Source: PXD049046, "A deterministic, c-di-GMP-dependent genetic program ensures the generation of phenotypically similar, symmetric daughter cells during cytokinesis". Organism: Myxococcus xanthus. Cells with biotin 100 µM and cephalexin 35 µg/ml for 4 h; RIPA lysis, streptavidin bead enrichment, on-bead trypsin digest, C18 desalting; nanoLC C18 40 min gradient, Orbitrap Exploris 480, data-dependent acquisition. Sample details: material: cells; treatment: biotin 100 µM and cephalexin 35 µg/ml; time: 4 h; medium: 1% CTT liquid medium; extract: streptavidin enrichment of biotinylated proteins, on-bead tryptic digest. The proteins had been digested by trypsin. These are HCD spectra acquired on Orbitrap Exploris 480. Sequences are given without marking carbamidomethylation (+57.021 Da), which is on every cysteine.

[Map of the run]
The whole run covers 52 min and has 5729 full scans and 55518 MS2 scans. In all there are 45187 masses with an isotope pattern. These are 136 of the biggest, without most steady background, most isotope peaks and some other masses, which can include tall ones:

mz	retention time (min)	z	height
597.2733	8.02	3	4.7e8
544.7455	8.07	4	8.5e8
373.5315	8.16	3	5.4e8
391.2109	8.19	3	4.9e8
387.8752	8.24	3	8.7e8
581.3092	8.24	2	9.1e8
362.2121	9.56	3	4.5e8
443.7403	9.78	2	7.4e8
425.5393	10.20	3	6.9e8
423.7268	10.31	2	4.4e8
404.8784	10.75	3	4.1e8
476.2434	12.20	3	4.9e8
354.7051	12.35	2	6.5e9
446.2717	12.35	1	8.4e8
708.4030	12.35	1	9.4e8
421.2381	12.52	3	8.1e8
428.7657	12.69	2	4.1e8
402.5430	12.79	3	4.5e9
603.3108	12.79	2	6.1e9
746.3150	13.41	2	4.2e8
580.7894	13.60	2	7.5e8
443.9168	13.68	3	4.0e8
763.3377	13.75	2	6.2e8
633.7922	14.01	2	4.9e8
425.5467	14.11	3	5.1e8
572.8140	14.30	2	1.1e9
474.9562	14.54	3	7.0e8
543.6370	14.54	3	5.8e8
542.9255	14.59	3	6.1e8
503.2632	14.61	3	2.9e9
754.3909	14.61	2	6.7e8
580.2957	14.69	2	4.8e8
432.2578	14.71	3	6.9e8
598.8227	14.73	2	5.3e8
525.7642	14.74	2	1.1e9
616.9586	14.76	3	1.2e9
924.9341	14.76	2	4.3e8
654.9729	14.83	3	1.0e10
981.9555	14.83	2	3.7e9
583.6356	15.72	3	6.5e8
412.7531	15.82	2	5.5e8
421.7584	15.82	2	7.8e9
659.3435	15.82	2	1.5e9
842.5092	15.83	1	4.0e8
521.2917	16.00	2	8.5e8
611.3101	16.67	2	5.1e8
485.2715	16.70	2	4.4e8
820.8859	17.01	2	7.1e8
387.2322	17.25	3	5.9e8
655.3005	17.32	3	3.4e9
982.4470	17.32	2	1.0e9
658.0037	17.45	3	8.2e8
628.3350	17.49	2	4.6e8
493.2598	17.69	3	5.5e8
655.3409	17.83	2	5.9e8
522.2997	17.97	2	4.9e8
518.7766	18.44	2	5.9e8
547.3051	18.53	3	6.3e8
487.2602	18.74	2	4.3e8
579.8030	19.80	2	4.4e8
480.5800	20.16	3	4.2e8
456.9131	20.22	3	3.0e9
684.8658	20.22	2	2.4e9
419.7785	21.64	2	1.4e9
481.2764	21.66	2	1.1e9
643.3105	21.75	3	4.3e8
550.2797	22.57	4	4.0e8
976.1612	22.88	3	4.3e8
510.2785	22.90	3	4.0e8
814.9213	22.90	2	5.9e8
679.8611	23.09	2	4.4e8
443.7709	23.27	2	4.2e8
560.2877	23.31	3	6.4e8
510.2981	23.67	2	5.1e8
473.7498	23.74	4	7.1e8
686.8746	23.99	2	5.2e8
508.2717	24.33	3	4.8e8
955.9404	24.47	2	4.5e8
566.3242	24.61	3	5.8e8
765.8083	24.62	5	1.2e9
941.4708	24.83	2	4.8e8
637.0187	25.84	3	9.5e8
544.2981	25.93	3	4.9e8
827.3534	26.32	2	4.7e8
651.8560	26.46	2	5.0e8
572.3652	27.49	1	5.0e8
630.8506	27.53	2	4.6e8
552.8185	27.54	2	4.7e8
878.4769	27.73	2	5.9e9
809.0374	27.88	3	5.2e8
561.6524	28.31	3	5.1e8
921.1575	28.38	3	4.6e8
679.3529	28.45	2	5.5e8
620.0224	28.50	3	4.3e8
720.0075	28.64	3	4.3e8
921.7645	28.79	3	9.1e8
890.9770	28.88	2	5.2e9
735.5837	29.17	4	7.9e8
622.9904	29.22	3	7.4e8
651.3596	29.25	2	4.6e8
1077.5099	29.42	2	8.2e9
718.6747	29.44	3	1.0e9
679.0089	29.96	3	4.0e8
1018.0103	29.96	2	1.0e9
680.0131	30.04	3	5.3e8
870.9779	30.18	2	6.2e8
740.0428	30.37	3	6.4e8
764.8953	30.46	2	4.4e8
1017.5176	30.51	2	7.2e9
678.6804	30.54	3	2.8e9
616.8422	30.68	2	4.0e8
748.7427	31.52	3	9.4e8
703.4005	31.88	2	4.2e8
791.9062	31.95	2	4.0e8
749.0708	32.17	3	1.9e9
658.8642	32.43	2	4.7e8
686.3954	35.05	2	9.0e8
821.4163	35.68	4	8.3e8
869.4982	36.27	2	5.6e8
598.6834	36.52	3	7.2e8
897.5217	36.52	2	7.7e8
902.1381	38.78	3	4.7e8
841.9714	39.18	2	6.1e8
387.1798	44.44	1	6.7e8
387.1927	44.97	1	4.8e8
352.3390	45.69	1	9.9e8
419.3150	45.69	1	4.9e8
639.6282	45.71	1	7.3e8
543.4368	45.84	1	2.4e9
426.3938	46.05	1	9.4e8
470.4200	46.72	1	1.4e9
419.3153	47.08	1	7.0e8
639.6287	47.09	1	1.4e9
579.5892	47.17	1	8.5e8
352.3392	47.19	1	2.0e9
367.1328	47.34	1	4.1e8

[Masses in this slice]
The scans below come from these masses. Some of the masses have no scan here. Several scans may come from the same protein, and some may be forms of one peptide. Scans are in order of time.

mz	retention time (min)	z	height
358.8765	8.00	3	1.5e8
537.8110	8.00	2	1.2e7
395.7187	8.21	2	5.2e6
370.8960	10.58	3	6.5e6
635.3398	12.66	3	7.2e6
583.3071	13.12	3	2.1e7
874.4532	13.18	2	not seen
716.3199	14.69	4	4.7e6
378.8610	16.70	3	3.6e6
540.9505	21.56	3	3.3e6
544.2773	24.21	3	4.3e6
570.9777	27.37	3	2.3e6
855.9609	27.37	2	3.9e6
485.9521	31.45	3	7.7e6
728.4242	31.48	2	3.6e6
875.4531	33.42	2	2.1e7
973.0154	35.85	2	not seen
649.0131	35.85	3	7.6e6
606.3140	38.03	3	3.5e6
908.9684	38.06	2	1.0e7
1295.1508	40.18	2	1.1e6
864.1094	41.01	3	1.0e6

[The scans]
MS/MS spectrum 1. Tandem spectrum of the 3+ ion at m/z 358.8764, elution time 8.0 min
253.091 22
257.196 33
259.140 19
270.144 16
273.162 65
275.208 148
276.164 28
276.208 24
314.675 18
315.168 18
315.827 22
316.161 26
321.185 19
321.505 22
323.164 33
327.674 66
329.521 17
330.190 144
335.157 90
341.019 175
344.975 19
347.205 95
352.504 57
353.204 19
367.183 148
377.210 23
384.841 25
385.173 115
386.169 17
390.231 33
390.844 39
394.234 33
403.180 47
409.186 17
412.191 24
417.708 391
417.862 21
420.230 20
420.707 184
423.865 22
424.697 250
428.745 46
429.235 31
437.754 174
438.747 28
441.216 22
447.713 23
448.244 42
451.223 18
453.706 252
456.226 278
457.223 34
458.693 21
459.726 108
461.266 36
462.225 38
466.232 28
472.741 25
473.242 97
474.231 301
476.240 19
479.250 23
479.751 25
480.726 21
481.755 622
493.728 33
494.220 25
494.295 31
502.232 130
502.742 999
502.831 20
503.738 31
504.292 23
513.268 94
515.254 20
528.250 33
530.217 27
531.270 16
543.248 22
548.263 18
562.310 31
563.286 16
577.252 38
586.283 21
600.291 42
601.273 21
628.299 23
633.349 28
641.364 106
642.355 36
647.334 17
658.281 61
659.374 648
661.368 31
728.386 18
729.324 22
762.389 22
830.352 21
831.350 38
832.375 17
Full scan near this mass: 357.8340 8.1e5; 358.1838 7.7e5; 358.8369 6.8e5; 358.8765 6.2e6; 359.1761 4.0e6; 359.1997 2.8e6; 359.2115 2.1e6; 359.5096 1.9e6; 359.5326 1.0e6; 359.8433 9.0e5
Assignments:
- y2 +KK, 275.208
- y3 +D, 390.231
- y4 +A, 461.266
- y5 +T, 562.310
- y6 +P, 659.374
- y6(2+), 330.190
- y7(2+) +K, 394.234
- y8(2+) +S, 437.754
- y9(2+) +L, 494.295
- y2-18, 257.196
- y6-18, 641.364
- y6-17, 642.355
- y6-18(2+), 321.185
- y8-18(2+), 428.745
- y8-17(2+), 429.235
- b3-18, 270.144
- precursor-17(3+), 353.204
- internal-ADK, 315.168
- internal-PTAD, 385.173
- internal-PTADK, 513.268
Peptide: SLSKPTADKK
Assignment confidence: near certain
Close rivals: nothing close
Source protein: Chaperonin GroEL 1 (groEL1, Q1D3Y5)

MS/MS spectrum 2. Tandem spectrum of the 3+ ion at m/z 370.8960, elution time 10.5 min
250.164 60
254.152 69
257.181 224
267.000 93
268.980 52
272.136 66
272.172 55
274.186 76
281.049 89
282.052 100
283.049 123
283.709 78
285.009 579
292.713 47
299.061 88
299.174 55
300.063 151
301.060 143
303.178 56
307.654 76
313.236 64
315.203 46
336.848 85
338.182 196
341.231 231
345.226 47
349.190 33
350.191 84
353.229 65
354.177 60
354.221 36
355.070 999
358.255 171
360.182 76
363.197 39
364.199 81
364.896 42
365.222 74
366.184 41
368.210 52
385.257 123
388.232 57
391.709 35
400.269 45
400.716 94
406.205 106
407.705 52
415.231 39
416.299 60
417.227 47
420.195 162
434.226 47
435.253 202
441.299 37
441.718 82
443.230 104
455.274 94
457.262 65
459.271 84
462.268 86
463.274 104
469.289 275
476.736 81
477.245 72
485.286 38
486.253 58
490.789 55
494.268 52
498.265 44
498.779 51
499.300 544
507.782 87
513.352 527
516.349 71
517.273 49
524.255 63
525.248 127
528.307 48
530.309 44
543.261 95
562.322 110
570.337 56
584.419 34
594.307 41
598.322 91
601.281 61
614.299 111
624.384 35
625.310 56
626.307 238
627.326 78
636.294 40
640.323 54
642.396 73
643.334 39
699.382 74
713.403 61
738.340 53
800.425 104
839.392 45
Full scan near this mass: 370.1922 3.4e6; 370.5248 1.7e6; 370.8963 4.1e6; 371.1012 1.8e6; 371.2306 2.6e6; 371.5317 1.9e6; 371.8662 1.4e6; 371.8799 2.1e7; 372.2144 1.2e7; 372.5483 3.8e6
Assignments:
- y3 +LRK, 416.299
- y4 +P, 513.352
- y4(2+), 257.181
- y5 +E, 642.396
- b3 +RAL, 341.231
- b4 +Q, 469.289
- y5-18, 624.384
- a3, 313.236
- precursor-18(3+), 364.896
- precursor-17(3+), 365.222
Peptide: RALQEPLRK
Assignment confidence: very likely
Close rivals: nothing close
Source protein: Chaperonin GroEL 1 (groEL1, Q1D3Y5)
Looks chimeric with: GVITHDHMAK/3 at m/z 370.19, with y3 349.190, y4 486.253, y5 601.281, y6 738.340

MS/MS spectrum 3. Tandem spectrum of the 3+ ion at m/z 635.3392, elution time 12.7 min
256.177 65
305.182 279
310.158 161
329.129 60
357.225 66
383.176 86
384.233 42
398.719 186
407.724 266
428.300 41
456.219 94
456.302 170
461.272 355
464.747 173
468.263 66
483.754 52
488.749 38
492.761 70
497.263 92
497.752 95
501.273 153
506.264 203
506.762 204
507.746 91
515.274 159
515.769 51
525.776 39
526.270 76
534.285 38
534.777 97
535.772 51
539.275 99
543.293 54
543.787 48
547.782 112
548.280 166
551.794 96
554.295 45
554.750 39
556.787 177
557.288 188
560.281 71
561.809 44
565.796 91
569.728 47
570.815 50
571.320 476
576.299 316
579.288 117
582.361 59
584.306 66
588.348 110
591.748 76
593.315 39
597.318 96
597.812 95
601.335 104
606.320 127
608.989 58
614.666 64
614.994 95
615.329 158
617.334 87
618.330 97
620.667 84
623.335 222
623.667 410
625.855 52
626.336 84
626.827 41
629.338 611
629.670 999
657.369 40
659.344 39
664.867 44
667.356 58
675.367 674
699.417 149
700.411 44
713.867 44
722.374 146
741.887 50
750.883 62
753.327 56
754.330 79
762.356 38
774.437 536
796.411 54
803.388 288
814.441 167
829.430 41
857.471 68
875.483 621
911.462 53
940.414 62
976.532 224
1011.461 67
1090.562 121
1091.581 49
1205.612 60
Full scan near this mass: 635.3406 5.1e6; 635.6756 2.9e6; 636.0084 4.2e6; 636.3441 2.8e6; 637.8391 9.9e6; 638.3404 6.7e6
Assignments:
- y3 +GTK, 305.182
- y5 +GV, 461.272
- y6 +D, 576.299
- y7 +V, 675.367
- y8 +V, 774.437
- y9 +T, 875.483
- y10 +T, 976.532
- y12 +DN, 1205.612
- y13(2+) +K, 667.356
- b2 +RV, 256.177
- b3 +T, 357.225
- b5 +VD, 571.320
- b6 +K, 699.417
- b7 +D, 814.441
- b7(2+), 407.724
- b8(2+) +N, 464.747
- b9(2+) +T, 515.274
- b10(2+) +T, 565.796
- b11(2+) +V, 615.329
- b12(2+) +V, 664.867
- b13(2+) +D, 722.374
- b14(2+) +G, 750.883
- y9-18, 857.471
- b5-17, 554.295
- b7-18(2+), 398.719
- b8-17, 911.462
- b9-18(2+), 506.264
- b9-17(2+), 506.762
- b10-18(2+), 556.787
- b10-17(2+), 557.288
- b11-18(2+), 606.320
- b13-17(2+), 713.867
- b14-18(2+), 741.887
- precursor-18(3+), 629.338
- precursor-17(3+), 629.670
Peptide: RVTVDKDNTTVVDGVGTK
Assignment confidence: near certain
Close rivals: nothing close
Source protein: Chaperonin GroEL 1 (groEL1, Q1D3Y5)

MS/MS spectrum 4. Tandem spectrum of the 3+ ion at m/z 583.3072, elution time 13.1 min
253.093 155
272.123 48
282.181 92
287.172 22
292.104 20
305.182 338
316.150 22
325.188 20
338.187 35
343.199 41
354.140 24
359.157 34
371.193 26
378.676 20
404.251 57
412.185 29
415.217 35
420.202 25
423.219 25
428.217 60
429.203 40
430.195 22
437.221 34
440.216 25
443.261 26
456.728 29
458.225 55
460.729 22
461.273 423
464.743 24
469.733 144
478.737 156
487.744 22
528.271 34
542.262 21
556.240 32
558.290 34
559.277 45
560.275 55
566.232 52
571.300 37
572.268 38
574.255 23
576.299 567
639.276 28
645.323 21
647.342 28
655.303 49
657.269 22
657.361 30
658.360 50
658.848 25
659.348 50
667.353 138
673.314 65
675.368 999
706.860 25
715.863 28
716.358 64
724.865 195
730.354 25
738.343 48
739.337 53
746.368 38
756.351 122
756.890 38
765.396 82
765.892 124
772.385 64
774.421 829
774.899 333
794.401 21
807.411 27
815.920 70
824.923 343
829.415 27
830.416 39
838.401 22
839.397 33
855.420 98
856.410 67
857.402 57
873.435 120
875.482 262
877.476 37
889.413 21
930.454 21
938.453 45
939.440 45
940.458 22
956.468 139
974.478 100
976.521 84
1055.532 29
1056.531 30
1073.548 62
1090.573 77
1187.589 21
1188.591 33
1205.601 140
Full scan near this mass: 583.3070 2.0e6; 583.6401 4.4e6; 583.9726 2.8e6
Against scan 3, this peptide measures about 156.10 Da lighter. The peaks in common include scan 3's y3, y5, y6, y7, y9, y10, y12 and y13(2+). Moved by the same mass, divided by the ion's charge: that scan's b5 to 415.217 (b4 here), b9(2+) to 437.221 (b8(2+) here), b10(2+) to 487.744 (b9(2+) here).
Assignments:
- y3 +GTK, 305.182
- y4 +V, 404.251
- y5 +G, 461.273
- y6 +D, 576.299
- y7 +V, 675.368
- y7(2+), 338.187
- y9 +TV, 875.482
- y10 +T, 976.521
- y11 +N, 1090.573
- y12 +D, 1205.601
- y13(2+) +K, 667.353
- y14(2+) +D, 724.865
- y16(2+) +TV, 824.923
- b4, 415.217
- b7 +KDN, 772.385
- b8 +T, 873.435
- b8(2+), 437.221
- b9 +T, 974.478
- b9(2+), 487.744
- b10 +V, 1073.548
- y3-18, 287.172
- y5-18, 443.261
- y6-18, 558.290
- y6-17, 559.277
- y7-18, 657.361
- y12-18, 1187.589
- y14-18(2+), 715.863
- y14-17(2+), 716.358
- y15-18(2+), 765.396
- y15-17(2+), 765.892
- y16-18(2+), 815.920
- b3-18, 282.181
- b8-18, 855.420
- b8-17, 856.410
- b8-18(2+), 428.217
- b9-18, 956.468
- b9-18(2+), 478.737
- b10-18, 1055.532
- b10-17, 1056.531
- b10-18(2+), 528.271
- internal-VDG, 272.123
- internal-TVD, 316.150
- internal-VDK, 343.199
- internal-DKD, 359.157
- internal-VVDG, 371.193
- internal-VDKD, 458.225
Peptide: VTVDKDNTTVVDGVGTK
Assignment confidence: near certain
Close rivals: nothing close
Source protein: Chaperonin GroEL 1 (groEL1, Q1D3Y5)

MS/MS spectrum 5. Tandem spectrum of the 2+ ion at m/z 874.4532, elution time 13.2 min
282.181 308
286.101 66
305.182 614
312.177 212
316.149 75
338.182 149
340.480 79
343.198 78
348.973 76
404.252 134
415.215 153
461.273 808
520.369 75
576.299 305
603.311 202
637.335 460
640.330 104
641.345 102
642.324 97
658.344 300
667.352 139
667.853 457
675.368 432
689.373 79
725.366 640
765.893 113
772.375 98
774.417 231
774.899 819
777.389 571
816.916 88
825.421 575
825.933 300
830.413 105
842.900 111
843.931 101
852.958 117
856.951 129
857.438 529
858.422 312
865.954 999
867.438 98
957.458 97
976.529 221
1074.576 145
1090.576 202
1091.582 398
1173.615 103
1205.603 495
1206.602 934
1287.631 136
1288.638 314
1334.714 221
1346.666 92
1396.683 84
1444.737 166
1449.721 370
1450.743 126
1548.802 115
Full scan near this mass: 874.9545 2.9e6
Same neutral mass as scan 4, at another charge and at about the same time. The peaks in common include that scan's y4, y5, y6, y7, y10, y11, y12 and y13(2+).
Assignments:
- y3 +GTK, 305.182
- y4 +V, 404.252
- y5 +G, 461.273
- y6 +D, 576.299
- y7 +V, 675.368
- y10 +TTV, 976.529
- y11 +N, 1090.576
- y12 +D, 1205.603
- y12(2+), 603.311
- y13(2+) +K, 667.352
- b4, 415.215
- b6 +KD, 658.344
- b7 +N, 772.375
- b12, 1287.631
- y15-17(2+), 765.893
- b3-18, 282.181
- b6-18, 640.330
- b9-17, 957.458
- precursor-17(2+), 865.954
- internal-TVD, 316.149
- internal-VDK, 343.198
Peptide: VTVDKDNTTVVDGVGTK
Assignment confidence: near certain
Close rivals: nothing close
Source protein: Chaperonin GroEL 1 (groEL1, Q1D3Y5)

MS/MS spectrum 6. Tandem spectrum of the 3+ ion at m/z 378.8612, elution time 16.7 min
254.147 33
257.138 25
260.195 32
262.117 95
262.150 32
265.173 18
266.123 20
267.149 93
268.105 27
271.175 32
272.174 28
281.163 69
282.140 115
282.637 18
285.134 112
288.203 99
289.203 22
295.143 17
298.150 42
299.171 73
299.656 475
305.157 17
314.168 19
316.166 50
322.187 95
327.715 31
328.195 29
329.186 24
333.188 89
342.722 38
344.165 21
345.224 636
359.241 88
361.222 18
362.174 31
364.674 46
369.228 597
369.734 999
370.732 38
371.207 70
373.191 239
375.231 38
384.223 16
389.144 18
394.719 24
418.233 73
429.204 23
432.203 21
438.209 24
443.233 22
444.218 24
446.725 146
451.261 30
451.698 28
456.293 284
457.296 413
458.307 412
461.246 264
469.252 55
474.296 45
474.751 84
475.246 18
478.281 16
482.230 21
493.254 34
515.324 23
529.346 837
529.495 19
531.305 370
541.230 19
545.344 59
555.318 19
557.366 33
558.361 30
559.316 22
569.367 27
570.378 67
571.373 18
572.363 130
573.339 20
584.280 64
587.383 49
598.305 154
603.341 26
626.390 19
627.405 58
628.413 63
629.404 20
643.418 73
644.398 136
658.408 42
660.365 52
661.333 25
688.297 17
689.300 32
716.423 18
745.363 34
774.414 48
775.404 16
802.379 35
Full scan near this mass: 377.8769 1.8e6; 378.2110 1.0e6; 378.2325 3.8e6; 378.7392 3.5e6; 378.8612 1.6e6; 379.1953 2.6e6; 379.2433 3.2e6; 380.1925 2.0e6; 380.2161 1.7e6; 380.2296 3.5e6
Assignments:
- y3 +SAR, 333.188
- y4 +Q, 461.246
- y5 +H, 598.305
- y5(2+), 299.656
- y6(2+) +F, 373.191
- y7(2+) +F, 446.725
- y7(3+), 298.150
- y4-18, 443.233
- y4-17, 444.218
- y6-17(2+), 364.674
- y7-17(2+), 438.209
Peptide: EIFFHQSAR
Assignment confidence: near certain
Close rivals: nothing close
Source protein: Chaperonin GroEL 1 (groEL1, Q1D3Y5)

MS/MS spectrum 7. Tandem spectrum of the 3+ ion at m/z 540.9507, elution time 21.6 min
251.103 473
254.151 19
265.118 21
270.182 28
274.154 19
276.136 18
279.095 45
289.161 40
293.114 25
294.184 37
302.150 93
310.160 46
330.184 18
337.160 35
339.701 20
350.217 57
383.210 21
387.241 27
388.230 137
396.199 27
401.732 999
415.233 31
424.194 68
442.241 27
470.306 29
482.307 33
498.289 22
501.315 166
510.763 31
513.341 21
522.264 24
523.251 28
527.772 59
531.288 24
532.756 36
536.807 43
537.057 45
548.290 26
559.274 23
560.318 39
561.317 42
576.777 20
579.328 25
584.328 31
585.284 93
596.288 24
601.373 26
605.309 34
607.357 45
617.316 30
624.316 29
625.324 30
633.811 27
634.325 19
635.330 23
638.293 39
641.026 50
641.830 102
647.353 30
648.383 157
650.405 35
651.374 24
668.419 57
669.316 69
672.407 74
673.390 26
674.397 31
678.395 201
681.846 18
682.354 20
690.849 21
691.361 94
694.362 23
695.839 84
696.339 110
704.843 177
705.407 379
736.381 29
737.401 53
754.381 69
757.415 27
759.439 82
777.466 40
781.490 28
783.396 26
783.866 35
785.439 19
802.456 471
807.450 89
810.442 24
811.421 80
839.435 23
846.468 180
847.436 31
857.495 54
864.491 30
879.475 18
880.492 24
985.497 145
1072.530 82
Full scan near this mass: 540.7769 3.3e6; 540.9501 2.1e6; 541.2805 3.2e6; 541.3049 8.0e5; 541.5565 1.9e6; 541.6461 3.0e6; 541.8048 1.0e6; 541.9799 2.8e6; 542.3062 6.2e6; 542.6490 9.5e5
Assignments:
- y4, 757.415
- y6 +PM, 985.497
- y7 +S, 1072.530
- y8(2+) +H, 605.309
- y9(2+) +G, 633.811
- y10(2+) +A, 669.316
- y11(2+) +A, 704.843
- y12(2+) +V, 754.381
- y7-18(2+), 527.772
- y8-18(2+), 596.288
- y11-18(2+), 695.839
- y11-17(2+), 696.339
Peptide: LVAAGHSPMDLK[+226.0776]R
Assignment confidence: long shot
Close rivals: nothing close
Source protein: Chaperonin GroEL 1 (groEL1, Q1D3Y5), if the peptide is right

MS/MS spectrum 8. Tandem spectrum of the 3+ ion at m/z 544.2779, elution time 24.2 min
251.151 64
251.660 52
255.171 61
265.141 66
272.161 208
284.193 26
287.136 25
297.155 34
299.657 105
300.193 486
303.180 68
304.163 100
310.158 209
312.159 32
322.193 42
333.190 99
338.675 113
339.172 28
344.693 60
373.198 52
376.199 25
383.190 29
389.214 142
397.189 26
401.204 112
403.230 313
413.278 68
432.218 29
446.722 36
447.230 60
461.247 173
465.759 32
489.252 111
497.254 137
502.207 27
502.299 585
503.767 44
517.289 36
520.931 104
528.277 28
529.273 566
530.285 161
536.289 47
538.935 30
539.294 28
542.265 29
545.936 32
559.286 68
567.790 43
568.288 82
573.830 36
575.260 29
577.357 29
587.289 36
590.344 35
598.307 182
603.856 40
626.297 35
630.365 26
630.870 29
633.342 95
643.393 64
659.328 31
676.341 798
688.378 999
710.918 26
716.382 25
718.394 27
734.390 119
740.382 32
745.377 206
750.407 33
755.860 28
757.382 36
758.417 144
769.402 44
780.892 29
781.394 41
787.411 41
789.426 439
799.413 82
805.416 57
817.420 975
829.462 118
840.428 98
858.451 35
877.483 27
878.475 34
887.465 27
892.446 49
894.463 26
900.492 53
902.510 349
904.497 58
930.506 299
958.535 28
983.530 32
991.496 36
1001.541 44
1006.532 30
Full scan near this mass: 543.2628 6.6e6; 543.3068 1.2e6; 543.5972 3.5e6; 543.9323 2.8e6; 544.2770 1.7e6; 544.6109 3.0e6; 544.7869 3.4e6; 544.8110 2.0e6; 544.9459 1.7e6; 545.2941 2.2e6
Assignments:
- y3 +SAR, 333.190
- y4 +Q, 461.247
- y5 +H, 598.307
- y5(2+), 299.657
- y6 +F, 745.377
- y7 +F, 892.446
- y7(2+), 446.722
- y9(2+) +EI, 567.790
- b3 +AAK[+226.0776], 497.254
- b4 +E, 626.297
Peptide: AAK[+226.0776]EIFFHQSAR
Assignment confidence: toss-up
Close rivals: nothing close
Source protein: Chaperonin GroEL 1 (groEL1, Q1D3Y5), if the peptide is right

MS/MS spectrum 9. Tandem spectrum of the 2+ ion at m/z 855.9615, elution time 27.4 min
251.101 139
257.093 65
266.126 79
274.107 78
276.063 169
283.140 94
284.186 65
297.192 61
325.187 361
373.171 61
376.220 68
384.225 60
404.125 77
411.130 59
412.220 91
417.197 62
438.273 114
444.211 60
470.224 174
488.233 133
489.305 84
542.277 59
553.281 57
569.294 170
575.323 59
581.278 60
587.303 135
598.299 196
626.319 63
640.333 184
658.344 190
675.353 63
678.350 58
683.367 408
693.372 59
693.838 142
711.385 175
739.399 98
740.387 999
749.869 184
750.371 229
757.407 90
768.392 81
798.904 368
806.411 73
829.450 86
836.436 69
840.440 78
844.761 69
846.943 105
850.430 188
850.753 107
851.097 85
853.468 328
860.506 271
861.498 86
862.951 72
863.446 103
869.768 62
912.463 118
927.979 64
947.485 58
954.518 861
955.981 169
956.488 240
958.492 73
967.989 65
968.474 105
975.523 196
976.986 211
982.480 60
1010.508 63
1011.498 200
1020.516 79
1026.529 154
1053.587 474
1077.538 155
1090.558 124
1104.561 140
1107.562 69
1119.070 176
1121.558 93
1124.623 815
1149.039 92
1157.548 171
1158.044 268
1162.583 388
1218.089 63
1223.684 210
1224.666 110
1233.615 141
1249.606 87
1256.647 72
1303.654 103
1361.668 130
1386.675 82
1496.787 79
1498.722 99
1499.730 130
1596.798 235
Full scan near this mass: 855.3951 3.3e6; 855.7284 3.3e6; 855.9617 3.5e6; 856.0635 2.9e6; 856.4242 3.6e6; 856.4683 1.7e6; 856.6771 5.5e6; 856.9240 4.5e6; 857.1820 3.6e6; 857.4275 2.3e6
Assignments:
- y4, 683.367
- y5 +G, 740.387
- y6 +L, 853.468
- y7 +T, 954.518
- y8 +V, 1053.587
- y9 +A, 1124.623
- y10 +V, 1223.684
- y13 +SDA, 1496.787
- b4, 417.197
- b5 +A, 488.233
- b6 +V, 587.303
- b7 +A, 658.344
- b8 +V, 757.407
- y6-17, 836.436
- b5-18, 470.224
- b6-18, 569.294
- b7-18, 640.333
- b8-18, 739.399
- b9-18, 840.440
- internal-SDAV, 373.171
Peptide: TLSDAVAVTLGPK[+226.0776]GR
Assignment confidence: very likely
Close rivals: nothing close
Source protein: Chaperonin GroEL 1 (groEL1, Q1D3Y5)

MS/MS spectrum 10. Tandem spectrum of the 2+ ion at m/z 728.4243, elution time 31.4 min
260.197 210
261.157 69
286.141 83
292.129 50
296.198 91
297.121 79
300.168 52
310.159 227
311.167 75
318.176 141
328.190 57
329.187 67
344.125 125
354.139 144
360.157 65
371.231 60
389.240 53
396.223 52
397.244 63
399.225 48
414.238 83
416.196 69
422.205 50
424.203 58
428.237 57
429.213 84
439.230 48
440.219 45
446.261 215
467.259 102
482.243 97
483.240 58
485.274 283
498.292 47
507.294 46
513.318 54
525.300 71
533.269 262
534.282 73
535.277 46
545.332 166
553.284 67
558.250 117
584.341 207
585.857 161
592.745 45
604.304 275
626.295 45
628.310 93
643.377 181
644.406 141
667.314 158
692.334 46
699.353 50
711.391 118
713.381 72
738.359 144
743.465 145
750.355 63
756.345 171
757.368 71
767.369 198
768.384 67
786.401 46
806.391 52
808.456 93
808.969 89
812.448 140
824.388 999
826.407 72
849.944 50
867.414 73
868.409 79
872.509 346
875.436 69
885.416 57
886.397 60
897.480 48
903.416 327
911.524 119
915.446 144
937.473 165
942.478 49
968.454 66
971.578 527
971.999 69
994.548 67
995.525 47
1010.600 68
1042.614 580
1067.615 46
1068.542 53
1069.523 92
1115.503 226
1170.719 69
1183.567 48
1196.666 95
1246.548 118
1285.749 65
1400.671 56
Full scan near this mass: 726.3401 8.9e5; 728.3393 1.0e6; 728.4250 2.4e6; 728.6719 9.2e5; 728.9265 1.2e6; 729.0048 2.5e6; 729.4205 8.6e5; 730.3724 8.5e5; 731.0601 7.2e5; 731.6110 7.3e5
Assignments:
- y2 +LK, 260.197
- y3 +E, 389.240
- y4 +G, 446.261
- y5 +V, 545.332
- y6 +V, 644.406
- y7 +V, 743.465
- y8 +E, 872.509
- y9 +V, 971.578
- y10 +A, 1042.614
- y11 +K, 1170.719
- y11(2+), 585.857
- y12 +D, 1285.749
- y12(2+), 643.377
- b3 +GID, 286.141
- b4 +K, 414.238
- b5 +A, 485.274
- b6 +V, 584.341
- b7 +E, 713.381
- b8 +V, 812.448
- b9 +V, 911.524
- b10 +V, 1010.600
- b11 +G, 1067.615
- b12 +E, 1196.666
- y3-18, 371.231
- b4-18, 396.223
- b5-18, 467.259
- b11-18(2+), 525.300
- internal-VEV, 328.190
- internal-AVEV, 399.225
Peptide: GIDKAVEVVVGELK
Assignment confidence: near certain
Close rivals: nothing close
Source protein: Chaperonin GroEL 1 (groEL1, Q1D3Y5)

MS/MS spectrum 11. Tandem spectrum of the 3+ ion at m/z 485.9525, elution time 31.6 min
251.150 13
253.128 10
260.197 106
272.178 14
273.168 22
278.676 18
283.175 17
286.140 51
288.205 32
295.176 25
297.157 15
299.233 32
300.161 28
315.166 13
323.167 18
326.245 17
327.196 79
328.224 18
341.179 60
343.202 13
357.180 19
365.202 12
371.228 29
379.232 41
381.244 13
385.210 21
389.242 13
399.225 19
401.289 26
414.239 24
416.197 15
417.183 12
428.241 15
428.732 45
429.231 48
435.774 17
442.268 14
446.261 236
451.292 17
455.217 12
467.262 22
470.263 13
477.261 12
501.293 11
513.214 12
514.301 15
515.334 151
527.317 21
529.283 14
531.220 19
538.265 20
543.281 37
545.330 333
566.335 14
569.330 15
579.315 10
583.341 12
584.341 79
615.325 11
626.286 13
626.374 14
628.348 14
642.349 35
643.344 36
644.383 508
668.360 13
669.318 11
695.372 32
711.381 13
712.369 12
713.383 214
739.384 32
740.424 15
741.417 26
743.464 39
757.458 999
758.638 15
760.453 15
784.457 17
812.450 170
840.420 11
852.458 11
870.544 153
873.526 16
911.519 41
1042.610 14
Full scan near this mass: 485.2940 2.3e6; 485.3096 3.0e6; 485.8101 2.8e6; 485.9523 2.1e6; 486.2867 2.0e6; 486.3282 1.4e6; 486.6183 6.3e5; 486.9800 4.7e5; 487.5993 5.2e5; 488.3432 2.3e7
Same neutral mass as scan 10, in a different charge state and at about the same time. The peaks in common include that scan's b8, b9, y2, y3, y4, y5, y7 and y10.
Assignments:
- y2 +LK, 260.197
- y3 +E, 389.242
- y4 +G, 446.261
- y5 +V, 545.330
- y5(2+), 273.168
- y7 +VV, 743.464
- y10 +AVE, 1042.610
- b3 +GID, 286.140
- b4 +K, 414.239
- b6 +AV, 584.341
- b7 +E, 713.383
- b8 +V, 812.450
- b9 +V, 911.519
- y3-18, 371.228
- y4-17, 429.231
- y5-18, 527.317
- y8-17(2+), 428.241
- b5-18, 467.262
- b6-18, 566.335
- b7-18, 695.372
- a8, 784.457
- internal-DKA, 315.166
- internal-VVGE, 385.210
- internal-AVEV, 399.225
Peptide: GIDKAVEVVVGELK
Assignment confidence: near certain
Close rivals: nothing close
Source protein: Chaperonin GroEL 1 (groEL1, Q1D3Y5)
Looks chimeric with: VLLENLLR/2 at m/z 485.31, with y2 288.205, b3 326.245, y3 401.289, b5 569.330, y6 757.458, y7 870.544

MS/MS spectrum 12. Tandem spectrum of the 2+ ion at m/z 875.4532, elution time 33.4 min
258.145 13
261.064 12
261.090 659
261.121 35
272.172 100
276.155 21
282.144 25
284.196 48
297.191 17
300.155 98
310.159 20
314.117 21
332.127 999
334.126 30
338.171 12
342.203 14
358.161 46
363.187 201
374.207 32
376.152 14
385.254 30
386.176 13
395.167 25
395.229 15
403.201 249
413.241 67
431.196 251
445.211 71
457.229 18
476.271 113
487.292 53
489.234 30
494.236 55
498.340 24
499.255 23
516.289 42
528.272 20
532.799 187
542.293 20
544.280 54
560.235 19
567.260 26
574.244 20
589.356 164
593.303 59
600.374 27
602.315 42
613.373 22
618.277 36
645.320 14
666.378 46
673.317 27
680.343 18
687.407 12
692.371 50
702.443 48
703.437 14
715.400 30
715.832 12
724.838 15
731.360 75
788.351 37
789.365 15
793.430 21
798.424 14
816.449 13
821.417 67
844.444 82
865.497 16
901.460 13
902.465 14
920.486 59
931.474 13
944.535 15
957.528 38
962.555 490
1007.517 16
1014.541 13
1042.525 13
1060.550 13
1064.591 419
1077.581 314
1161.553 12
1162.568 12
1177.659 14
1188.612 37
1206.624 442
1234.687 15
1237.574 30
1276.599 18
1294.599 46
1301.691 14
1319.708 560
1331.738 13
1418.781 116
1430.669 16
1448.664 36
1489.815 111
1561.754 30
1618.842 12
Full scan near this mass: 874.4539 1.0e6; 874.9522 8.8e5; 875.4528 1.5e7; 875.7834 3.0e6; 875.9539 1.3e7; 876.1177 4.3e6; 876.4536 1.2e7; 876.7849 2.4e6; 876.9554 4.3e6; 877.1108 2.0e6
Assignments:
- y2 +EK, 276.155
- y3 +S, 363.187
- y4 +I, 476.271
- y5 +L, 589.356
- y6 +I, 702.443
- y7 +Y, 865.497
- y8 +P, 962.555
- y9 +D, 1077.581
- y10 +E, 1206.624
- y11 +L, 1319.708
- y12 +V, 1418.781
- y13 +A, 1489.815
- y14 +E, 1618.842
- b2 +ME, 261.090
- b3 +A, 332.127
- b4 +V, 431.196
- b5 +L, 544.280
- b6 +E, 673.317
- b7 +D, 788.351
- b10 +PYI, 1161.553
- y2-18, 258.145
- y9-17, 1060.550
- y10-18, 1188.612
- y11-18, 1301.691
- b3-18, 314.117
- a4, 403.201
- internal-PY, 261.121
- internal-EAV-18, 282.144
- internal-AVL, 284.196
- internal-EAV, 300.155
- internal-VLE, 342.203
- internal-LED, 358.161
- internal-PYI, 374.207
- internal-DPY, 376.152
- internal-EAVL, 413.241
- internal-VLED, 457.229
- internal-PYIL, 487.292
- internal-DPYI, 489.234
- internal-PYILI, 600.374
- internal-PYILIS, 687.407
Peptide: MEAVLEDPYILISEK
Assignment confidence: near certain
Close rivals: nothing close
Source protein: Chaperonin GroEL 1 (groEL1, Q1D3Y5)

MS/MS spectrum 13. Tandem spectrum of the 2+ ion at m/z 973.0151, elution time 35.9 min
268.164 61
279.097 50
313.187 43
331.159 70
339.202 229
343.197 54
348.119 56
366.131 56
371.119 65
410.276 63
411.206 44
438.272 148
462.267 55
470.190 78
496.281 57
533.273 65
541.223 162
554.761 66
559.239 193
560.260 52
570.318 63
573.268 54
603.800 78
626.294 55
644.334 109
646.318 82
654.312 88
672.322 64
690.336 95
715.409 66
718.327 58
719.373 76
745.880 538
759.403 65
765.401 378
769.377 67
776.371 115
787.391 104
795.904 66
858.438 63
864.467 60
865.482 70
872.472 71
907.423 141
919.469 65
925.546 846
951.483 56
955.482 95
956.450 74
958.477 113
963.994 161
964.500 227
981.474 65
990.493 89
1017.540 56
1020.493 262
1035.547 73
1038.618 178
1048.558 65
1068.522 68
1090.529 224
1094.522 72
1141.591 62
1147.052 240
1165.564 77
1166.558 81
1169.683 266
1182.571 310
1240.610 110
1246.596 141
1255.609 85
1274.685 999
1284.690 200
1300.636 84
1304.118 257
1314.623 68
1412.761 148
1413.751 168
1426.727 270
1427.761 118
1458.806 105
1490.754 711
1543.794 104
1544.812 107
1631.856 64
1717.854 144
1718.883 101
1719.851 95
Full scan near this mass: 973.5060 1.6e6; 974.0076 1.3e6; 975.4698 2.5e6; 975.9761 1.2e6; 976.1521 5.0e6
Assignments:
- y6, 715.409
- y8 +PL, 925.546
- y9 +I, 1038.618
- y10 +M, 1169.683
- y11 +D, 1284.690
- y12 +Q, 1412.761
- y13 +M, 1543.794
- y15 +SS, 1717.854
- b5, 533.273
- b7 +QD, 776.371
- b9 +MI, 1020.493
- precursor-18(2+), 963.994
- precursor-17(2+), 964.500
Peptide: KVSSMQDMIPLLEQVAR
Assignment confidence: near certain
Close rivals: nothing close
Source protein: Chaperonin GroEL 1 (groEL1, Q1D3Y5)
Looks chimeric with: EDGSVAIPEALVPYMGGLK/2 at m/z 973.50, with b6 559.239, b7 672.322, y7 765.401, b8 769.377, y8 864.467, y12 1274.685, y14 1458.806

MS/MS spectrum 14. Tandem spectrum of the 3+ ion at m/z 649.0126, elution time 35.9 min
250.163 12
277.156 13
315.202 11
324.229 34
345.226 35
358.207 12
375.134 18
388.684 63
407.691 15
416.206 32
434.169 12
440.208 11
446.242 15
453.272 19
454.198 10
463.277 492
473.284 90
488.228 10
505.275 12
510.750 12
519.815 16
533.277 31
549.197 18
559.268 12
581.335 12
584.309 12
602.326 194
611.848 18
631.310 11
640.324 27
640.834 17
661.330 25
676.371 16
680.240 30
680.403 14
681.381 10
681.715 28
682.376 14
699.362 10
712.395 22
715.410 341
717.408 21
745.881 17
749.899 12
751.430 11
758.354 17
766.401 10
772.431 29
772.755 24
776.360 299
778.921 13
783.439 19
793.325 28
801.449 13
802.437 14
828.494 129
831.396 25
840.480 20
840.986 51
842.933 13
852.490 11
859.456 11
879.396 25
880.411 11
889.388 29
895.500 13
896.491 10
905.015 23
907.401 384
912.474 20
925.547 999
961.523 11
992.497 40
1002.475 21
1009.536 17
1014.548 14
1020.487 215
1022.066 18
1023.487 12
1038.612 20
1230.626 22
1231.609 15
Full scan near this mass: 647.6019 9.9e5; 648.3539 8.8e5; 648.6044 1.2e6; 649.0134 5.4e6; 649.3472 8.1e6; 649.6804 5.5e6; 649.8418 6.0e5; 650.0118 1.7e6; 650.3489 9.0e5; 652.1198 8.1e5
The same neutral mass as scan 13, at another charge and at about the same time. The peaks in common include that scan's b5, b7, b9, y6 and y8.
Assignments:
- y3 +VAR, 345.226
- y4 +Q, 473.284
- y5 +E, 602.326
- y6 +L, 715.410
- y6(2+), 358.207
- y7 +L, 828.494
- y8 +P, 925.547
- y8(2+), 463.277
- y9(2+) +I, 519.815
- b3 +KVS, 315.202
- b5 +SM, 533.277
- b6 +Q, 661.330
- b7 +D, 776.360
- b7(2+), 388.684
- b8 +M, 907.401
- b8(2+), 454.198
- b9 +I, 1020.487
- b9(2+), 510.750
- b10(2+) +P, 559.268
- b11 +L, 1230.626
- y5-18, 584.309
- b7-18, 758.354
- b8-18, 889.388
- b9-18, 1002.475
- internal-IPL, 324.229
- internal-MQD, 375.134
- internal-SSMQ, 434.169
- internal-PLLE, 453.272
Peptide: KVSSMQDMIPLLEQVAR
Assignment confidence: near certain
Close rivals: nothing close
Source protein: Chaperonin GroEL 1 (groEL1, Q1D3Y5)

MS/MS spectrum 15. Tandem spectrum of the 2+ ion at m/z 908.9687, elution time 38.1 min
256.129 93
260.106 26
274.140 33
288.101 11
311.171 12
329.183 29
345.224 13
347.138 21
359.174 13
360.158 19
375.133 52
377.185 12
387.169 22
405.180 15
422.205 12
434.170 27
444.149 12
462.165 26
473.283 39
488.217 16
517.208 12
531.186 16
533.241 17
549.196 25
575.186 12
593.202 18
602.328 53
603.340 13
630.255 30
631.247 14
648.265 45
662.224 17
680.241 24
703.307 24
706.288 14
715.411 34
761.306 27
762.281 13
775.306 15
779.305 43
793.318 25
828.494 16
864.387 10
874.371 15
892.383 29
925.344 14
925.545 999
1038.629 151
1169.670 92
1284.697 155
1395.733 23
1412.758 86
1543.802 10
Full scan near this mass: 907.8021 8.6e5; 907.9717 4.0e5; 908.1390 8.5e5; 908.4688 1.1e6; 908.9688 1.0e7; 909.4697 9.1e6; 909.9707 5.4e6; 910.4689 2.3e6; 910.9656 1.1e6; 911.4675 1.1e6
Compared with scan 13, this peptide measures about 128.09 Da lighter. Shared peaks include scan 13's y6, y8, y9, y10, y11, y12 and y13. Moved by the same mass: scan 13's b5 to 405.180 (b4 here), b7 to 648.265 (b6 here), b9 to 892.383 (b8 here).
Assignments:
- y3 +VAR, 345.224
- y4 +Q, 473.283
- y5 +E, 602.328
- y6 +L, 715.411
- y7 +L, 828.494
- y8 +P, 925.545
- y9 +I, 1038.629
- y10 +M, 1169.670
- y11 +D, 1284.697
- y12 +Q, 1412.758
- y13 +M, 1543.802
- b3 +VSS, 274.140
- b4 +M, 405.180
- b5 +Q, 533.241
- b6 +D, 648.265
- b7 +M, 779.305
- b8 +I, 892.383
- y12-17, 1395.733
- b3-18, 256.129
- b4-18, 387.169
- b6-18, 630.255
- b7-17, 762.281
- b8-18, 874.371
- a4, 377.185
- internal-MQ, 260.106
- internal-SMQ, 347.138
- internal-DMI, 360.158
- internal-MQD, 375.133
- internal-SSMQ, 434.170
- internal-SMQD, 462.165
- internal-QDMI, 488.217
Peptide: VSSMQDMIPLLEQVAR
Assignment confidence: near certain
Close rivals: nothing close
Source protein: Chaperonin GroEL 1 (groEL1, Q1D3Y5)

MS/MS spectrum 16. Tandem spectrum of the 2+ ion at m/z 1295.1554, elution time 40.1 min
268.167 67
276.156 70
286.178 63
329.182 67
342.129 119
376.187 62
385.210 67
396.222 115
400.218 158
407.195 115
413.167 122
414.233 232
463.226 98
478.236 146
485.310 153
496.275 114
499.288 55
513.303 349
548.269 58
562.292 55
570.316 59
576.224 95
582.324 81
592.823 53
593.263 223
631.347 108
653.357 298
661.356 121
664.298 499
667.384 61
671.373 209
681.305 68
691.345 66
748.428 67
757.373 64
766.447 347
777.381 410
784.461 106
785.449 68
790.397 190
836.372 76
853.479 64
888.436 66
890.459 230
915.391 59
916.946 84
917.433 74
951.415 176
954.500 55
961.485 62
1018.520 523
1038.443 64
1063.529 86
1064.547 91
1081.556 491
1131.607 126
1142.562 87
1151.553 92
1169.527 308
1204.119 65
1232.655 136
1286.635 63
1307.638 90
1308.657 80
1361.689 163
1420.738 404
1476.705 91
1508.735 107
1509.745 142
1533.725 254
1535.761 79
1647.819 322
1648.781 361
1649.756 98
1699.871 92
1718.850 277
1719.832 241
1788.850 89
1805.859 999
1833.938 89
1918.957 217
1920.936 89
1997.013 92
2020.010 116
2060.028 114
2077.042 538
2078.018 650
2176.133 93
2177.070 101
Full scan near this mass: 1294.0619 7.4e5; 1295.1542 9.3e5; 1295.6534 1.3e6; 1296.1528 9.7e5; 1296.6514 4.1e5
Assignments:
- y2 +EK, 276.156
- y3 +M, 407.195
- y4 +A, 478.236
- y5 +D, 593.263
- y6 +A, 664.298
- y7 +I, 777.381
- y8 +I, 890.459
- y9 +A, 961.485
- y10 +G, 1018.520
- y11 +I, 1131.607
- y12 +T, 1232.655
- y13 +E, 1361.689
- y14 +D, 1476.705
- y15 +G, 1533.725
- y16 +N, 1647.819
- y17 +A, 1718.850
- y18 +S, 1805.859
- y19 +I, 1918.957
- y20 +T, 2020.010
- y21 +G, 2077.042
- b3 +AIT, 286.178
- b4 +Q, 414.233
- b5 +V, 513.303
- b6 +G, 570.316
- b7 +T, 671.373
- b8 +I, 784.461
- b18, 1699.871
- y5-17, 576.224
- y18-17, 1788.850
- b3-18, 268.167
- b4-18, 396.222
- b5-17, 496.275
- b7-18, 653.357
- b8-18, 766.447
- b9-18, 853.479
- a5, 485.310
- precursor-17(2+), 1286.635
- internal-TQV, 329.182
Peptide: AITQVGTISANGDETIGAIIADAMEK
Assignment confidence: near certain
Close rivals: nothing close
Source protein: Chaperonin GroEL 1 (groEL1, Q1D3Y5)

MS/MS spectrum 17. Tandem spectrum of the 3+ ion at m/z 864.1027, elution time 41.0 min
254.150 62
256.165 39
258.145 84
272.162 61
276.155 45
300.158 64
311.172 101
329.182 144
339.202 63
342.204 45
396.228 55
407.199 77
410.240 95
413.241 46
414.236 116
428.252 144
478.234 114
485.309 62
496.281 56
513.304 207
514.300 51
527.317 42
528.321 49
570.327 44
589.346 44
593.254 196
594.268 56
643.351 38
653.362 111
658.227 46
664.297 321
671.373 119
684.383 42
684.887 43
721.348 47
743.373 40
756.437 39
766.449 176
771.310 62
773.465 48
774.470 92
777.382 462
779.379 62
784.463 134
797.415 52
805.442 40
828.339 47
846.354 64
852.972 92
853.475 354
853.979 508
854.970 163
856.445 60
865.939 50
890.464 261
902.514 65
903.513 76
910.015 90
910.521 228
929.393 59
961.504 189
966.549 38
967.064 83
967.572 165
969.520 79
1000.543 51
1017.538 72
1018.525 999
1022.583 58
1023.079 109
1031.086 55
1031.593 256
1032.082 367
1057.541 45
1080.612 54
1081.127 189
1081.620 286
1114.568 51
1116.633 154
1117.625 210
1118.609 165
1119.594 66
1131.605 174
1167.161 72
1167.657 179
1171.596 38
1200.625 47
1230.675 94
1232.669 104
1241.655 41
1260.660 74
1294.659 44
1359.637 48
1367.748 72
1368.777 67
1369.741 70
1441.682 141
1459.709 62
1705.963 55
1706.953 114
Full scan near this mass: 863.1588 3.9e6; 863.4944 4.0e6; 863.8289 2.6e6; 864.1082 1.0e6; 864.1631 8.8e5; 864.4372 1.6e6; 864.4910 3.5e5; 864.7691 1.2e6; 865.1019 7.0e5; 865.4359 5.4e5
Compared with scan 16, the neutral mass is about 0.99 Da heavier. Recurring here: that scan's y5, y6, y7, y8, y9, y10, y11 and y12.
Assignments:
- y2 +EK, 276.155
- y3 +M, 407.199
- y4 +A, 478.234
- y5 +D, 593.254
- y6 +A, 664.297
- y7 +I, 777.382
- y8 +I, 890.464
- y9 +A, 961.504
- y10 +G, 1018.525
- y11 +I, 1131.605
- y12 +T, 1232.669
- b4, 414.236
- b5 +V, 513.304
- b6 +G, 570.327
- b7 +T, 671.373
- b8 +I, 784.463
- b11 +SAN[+0.9840], 1057.541
- b12 +G, 1114.568
- b15 +DET, 1459.709
- y2-18, 258.145
- b4-18, 396.228
- b5-17, 496.281
- b7-18, 653.362
- b8-18, 766.449
- b9-18, 853.475
- b15-18, 1441.682
- a5, 485.309
- internal-GTI-18, 254.150
- internal-GTI, 272.162
- internal-IAD, 300.158
- internal-TQV-18, 311.172
- internal-TQV, 329.182
- internal-IIAD, 413.241
Peptide: AITQVGTISAN[+0.9840]GDETIGAIIADAMEK
Assignment confidence: very likely
Close rivals: nothing close
Source protein: Chaperonin GroEL 1 (groEL1, Q1D3Y5)

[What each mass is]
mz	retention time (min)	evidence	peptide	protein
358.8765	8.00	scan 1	SLSKPTADKK	groEL1
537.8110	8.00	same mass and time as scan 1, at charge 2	SLSKPTADKK	groEL1
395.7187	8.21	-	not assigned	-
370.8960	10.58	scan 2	RALQEPLRK	groEL1
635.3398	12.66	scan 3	RVTVDKDNTTVVDGVGTK	groEL1
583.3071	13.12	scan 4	VTVDKDNTTVVDGVGTK	groEL1
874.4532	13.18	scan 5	VTVDKDNTTVVDGVGTK	groEL1
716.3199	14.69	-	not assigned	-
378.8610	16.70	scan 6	EIFFHQSAR	groEL1
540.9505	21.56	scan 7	LVAAGHSPMDLK[+226.0776]R (only a guess)	groEL1, if the peptide is right
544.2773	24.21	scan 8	AAK[+226.0776]EIFFHQSAR (only a guess)	groEL1, if the peptide is right
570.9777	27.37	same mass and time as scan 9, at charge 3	TLSDAVAVTLGPK[+226.0776]GR	groEL1
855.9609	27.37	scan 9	TLSDAVAVTLGPK[+226.0776]GR	groEL1
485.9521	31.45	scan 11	GIDKAVEVVVGELK	groEL1
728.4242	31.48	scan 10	GIDKAVEVVVGELK	groEL1
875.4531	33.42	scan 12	MEAVLEDPYILISEK	groEL1
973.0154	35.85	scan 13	KVSSMQDMIPLLEQVAR	groEL1
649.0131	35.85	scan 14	KVSSMQDMIPLLEQVAR	groEL1
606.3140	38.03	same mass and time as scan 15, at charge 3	VSSMQDMIPLLEQVAR	groEL1
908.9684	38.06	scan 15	VSSMQDMIPLLEQVAR	groEL1
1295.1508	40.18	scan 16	AITQVGTISANGDETIGAIIADAMEK	groEL1
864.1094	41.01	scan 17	AITQVGTISAN[+0.9840]GDETIGAIIADAMEK	groEL1

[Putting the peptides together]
- Scans 1, 2, 3, 4, 5, 6, 9, 10, 11, 12, 13, 14, 15, 16 and 17: 11 peptides of Chaperonin GroEL 1 (groEL1, Q1D3Y5). These scans cover residues 5-13, 22-36, 119-168, 211-242, 322-339 and 444-452 of its 547 residues. Scans 7 and 8 may belong here too.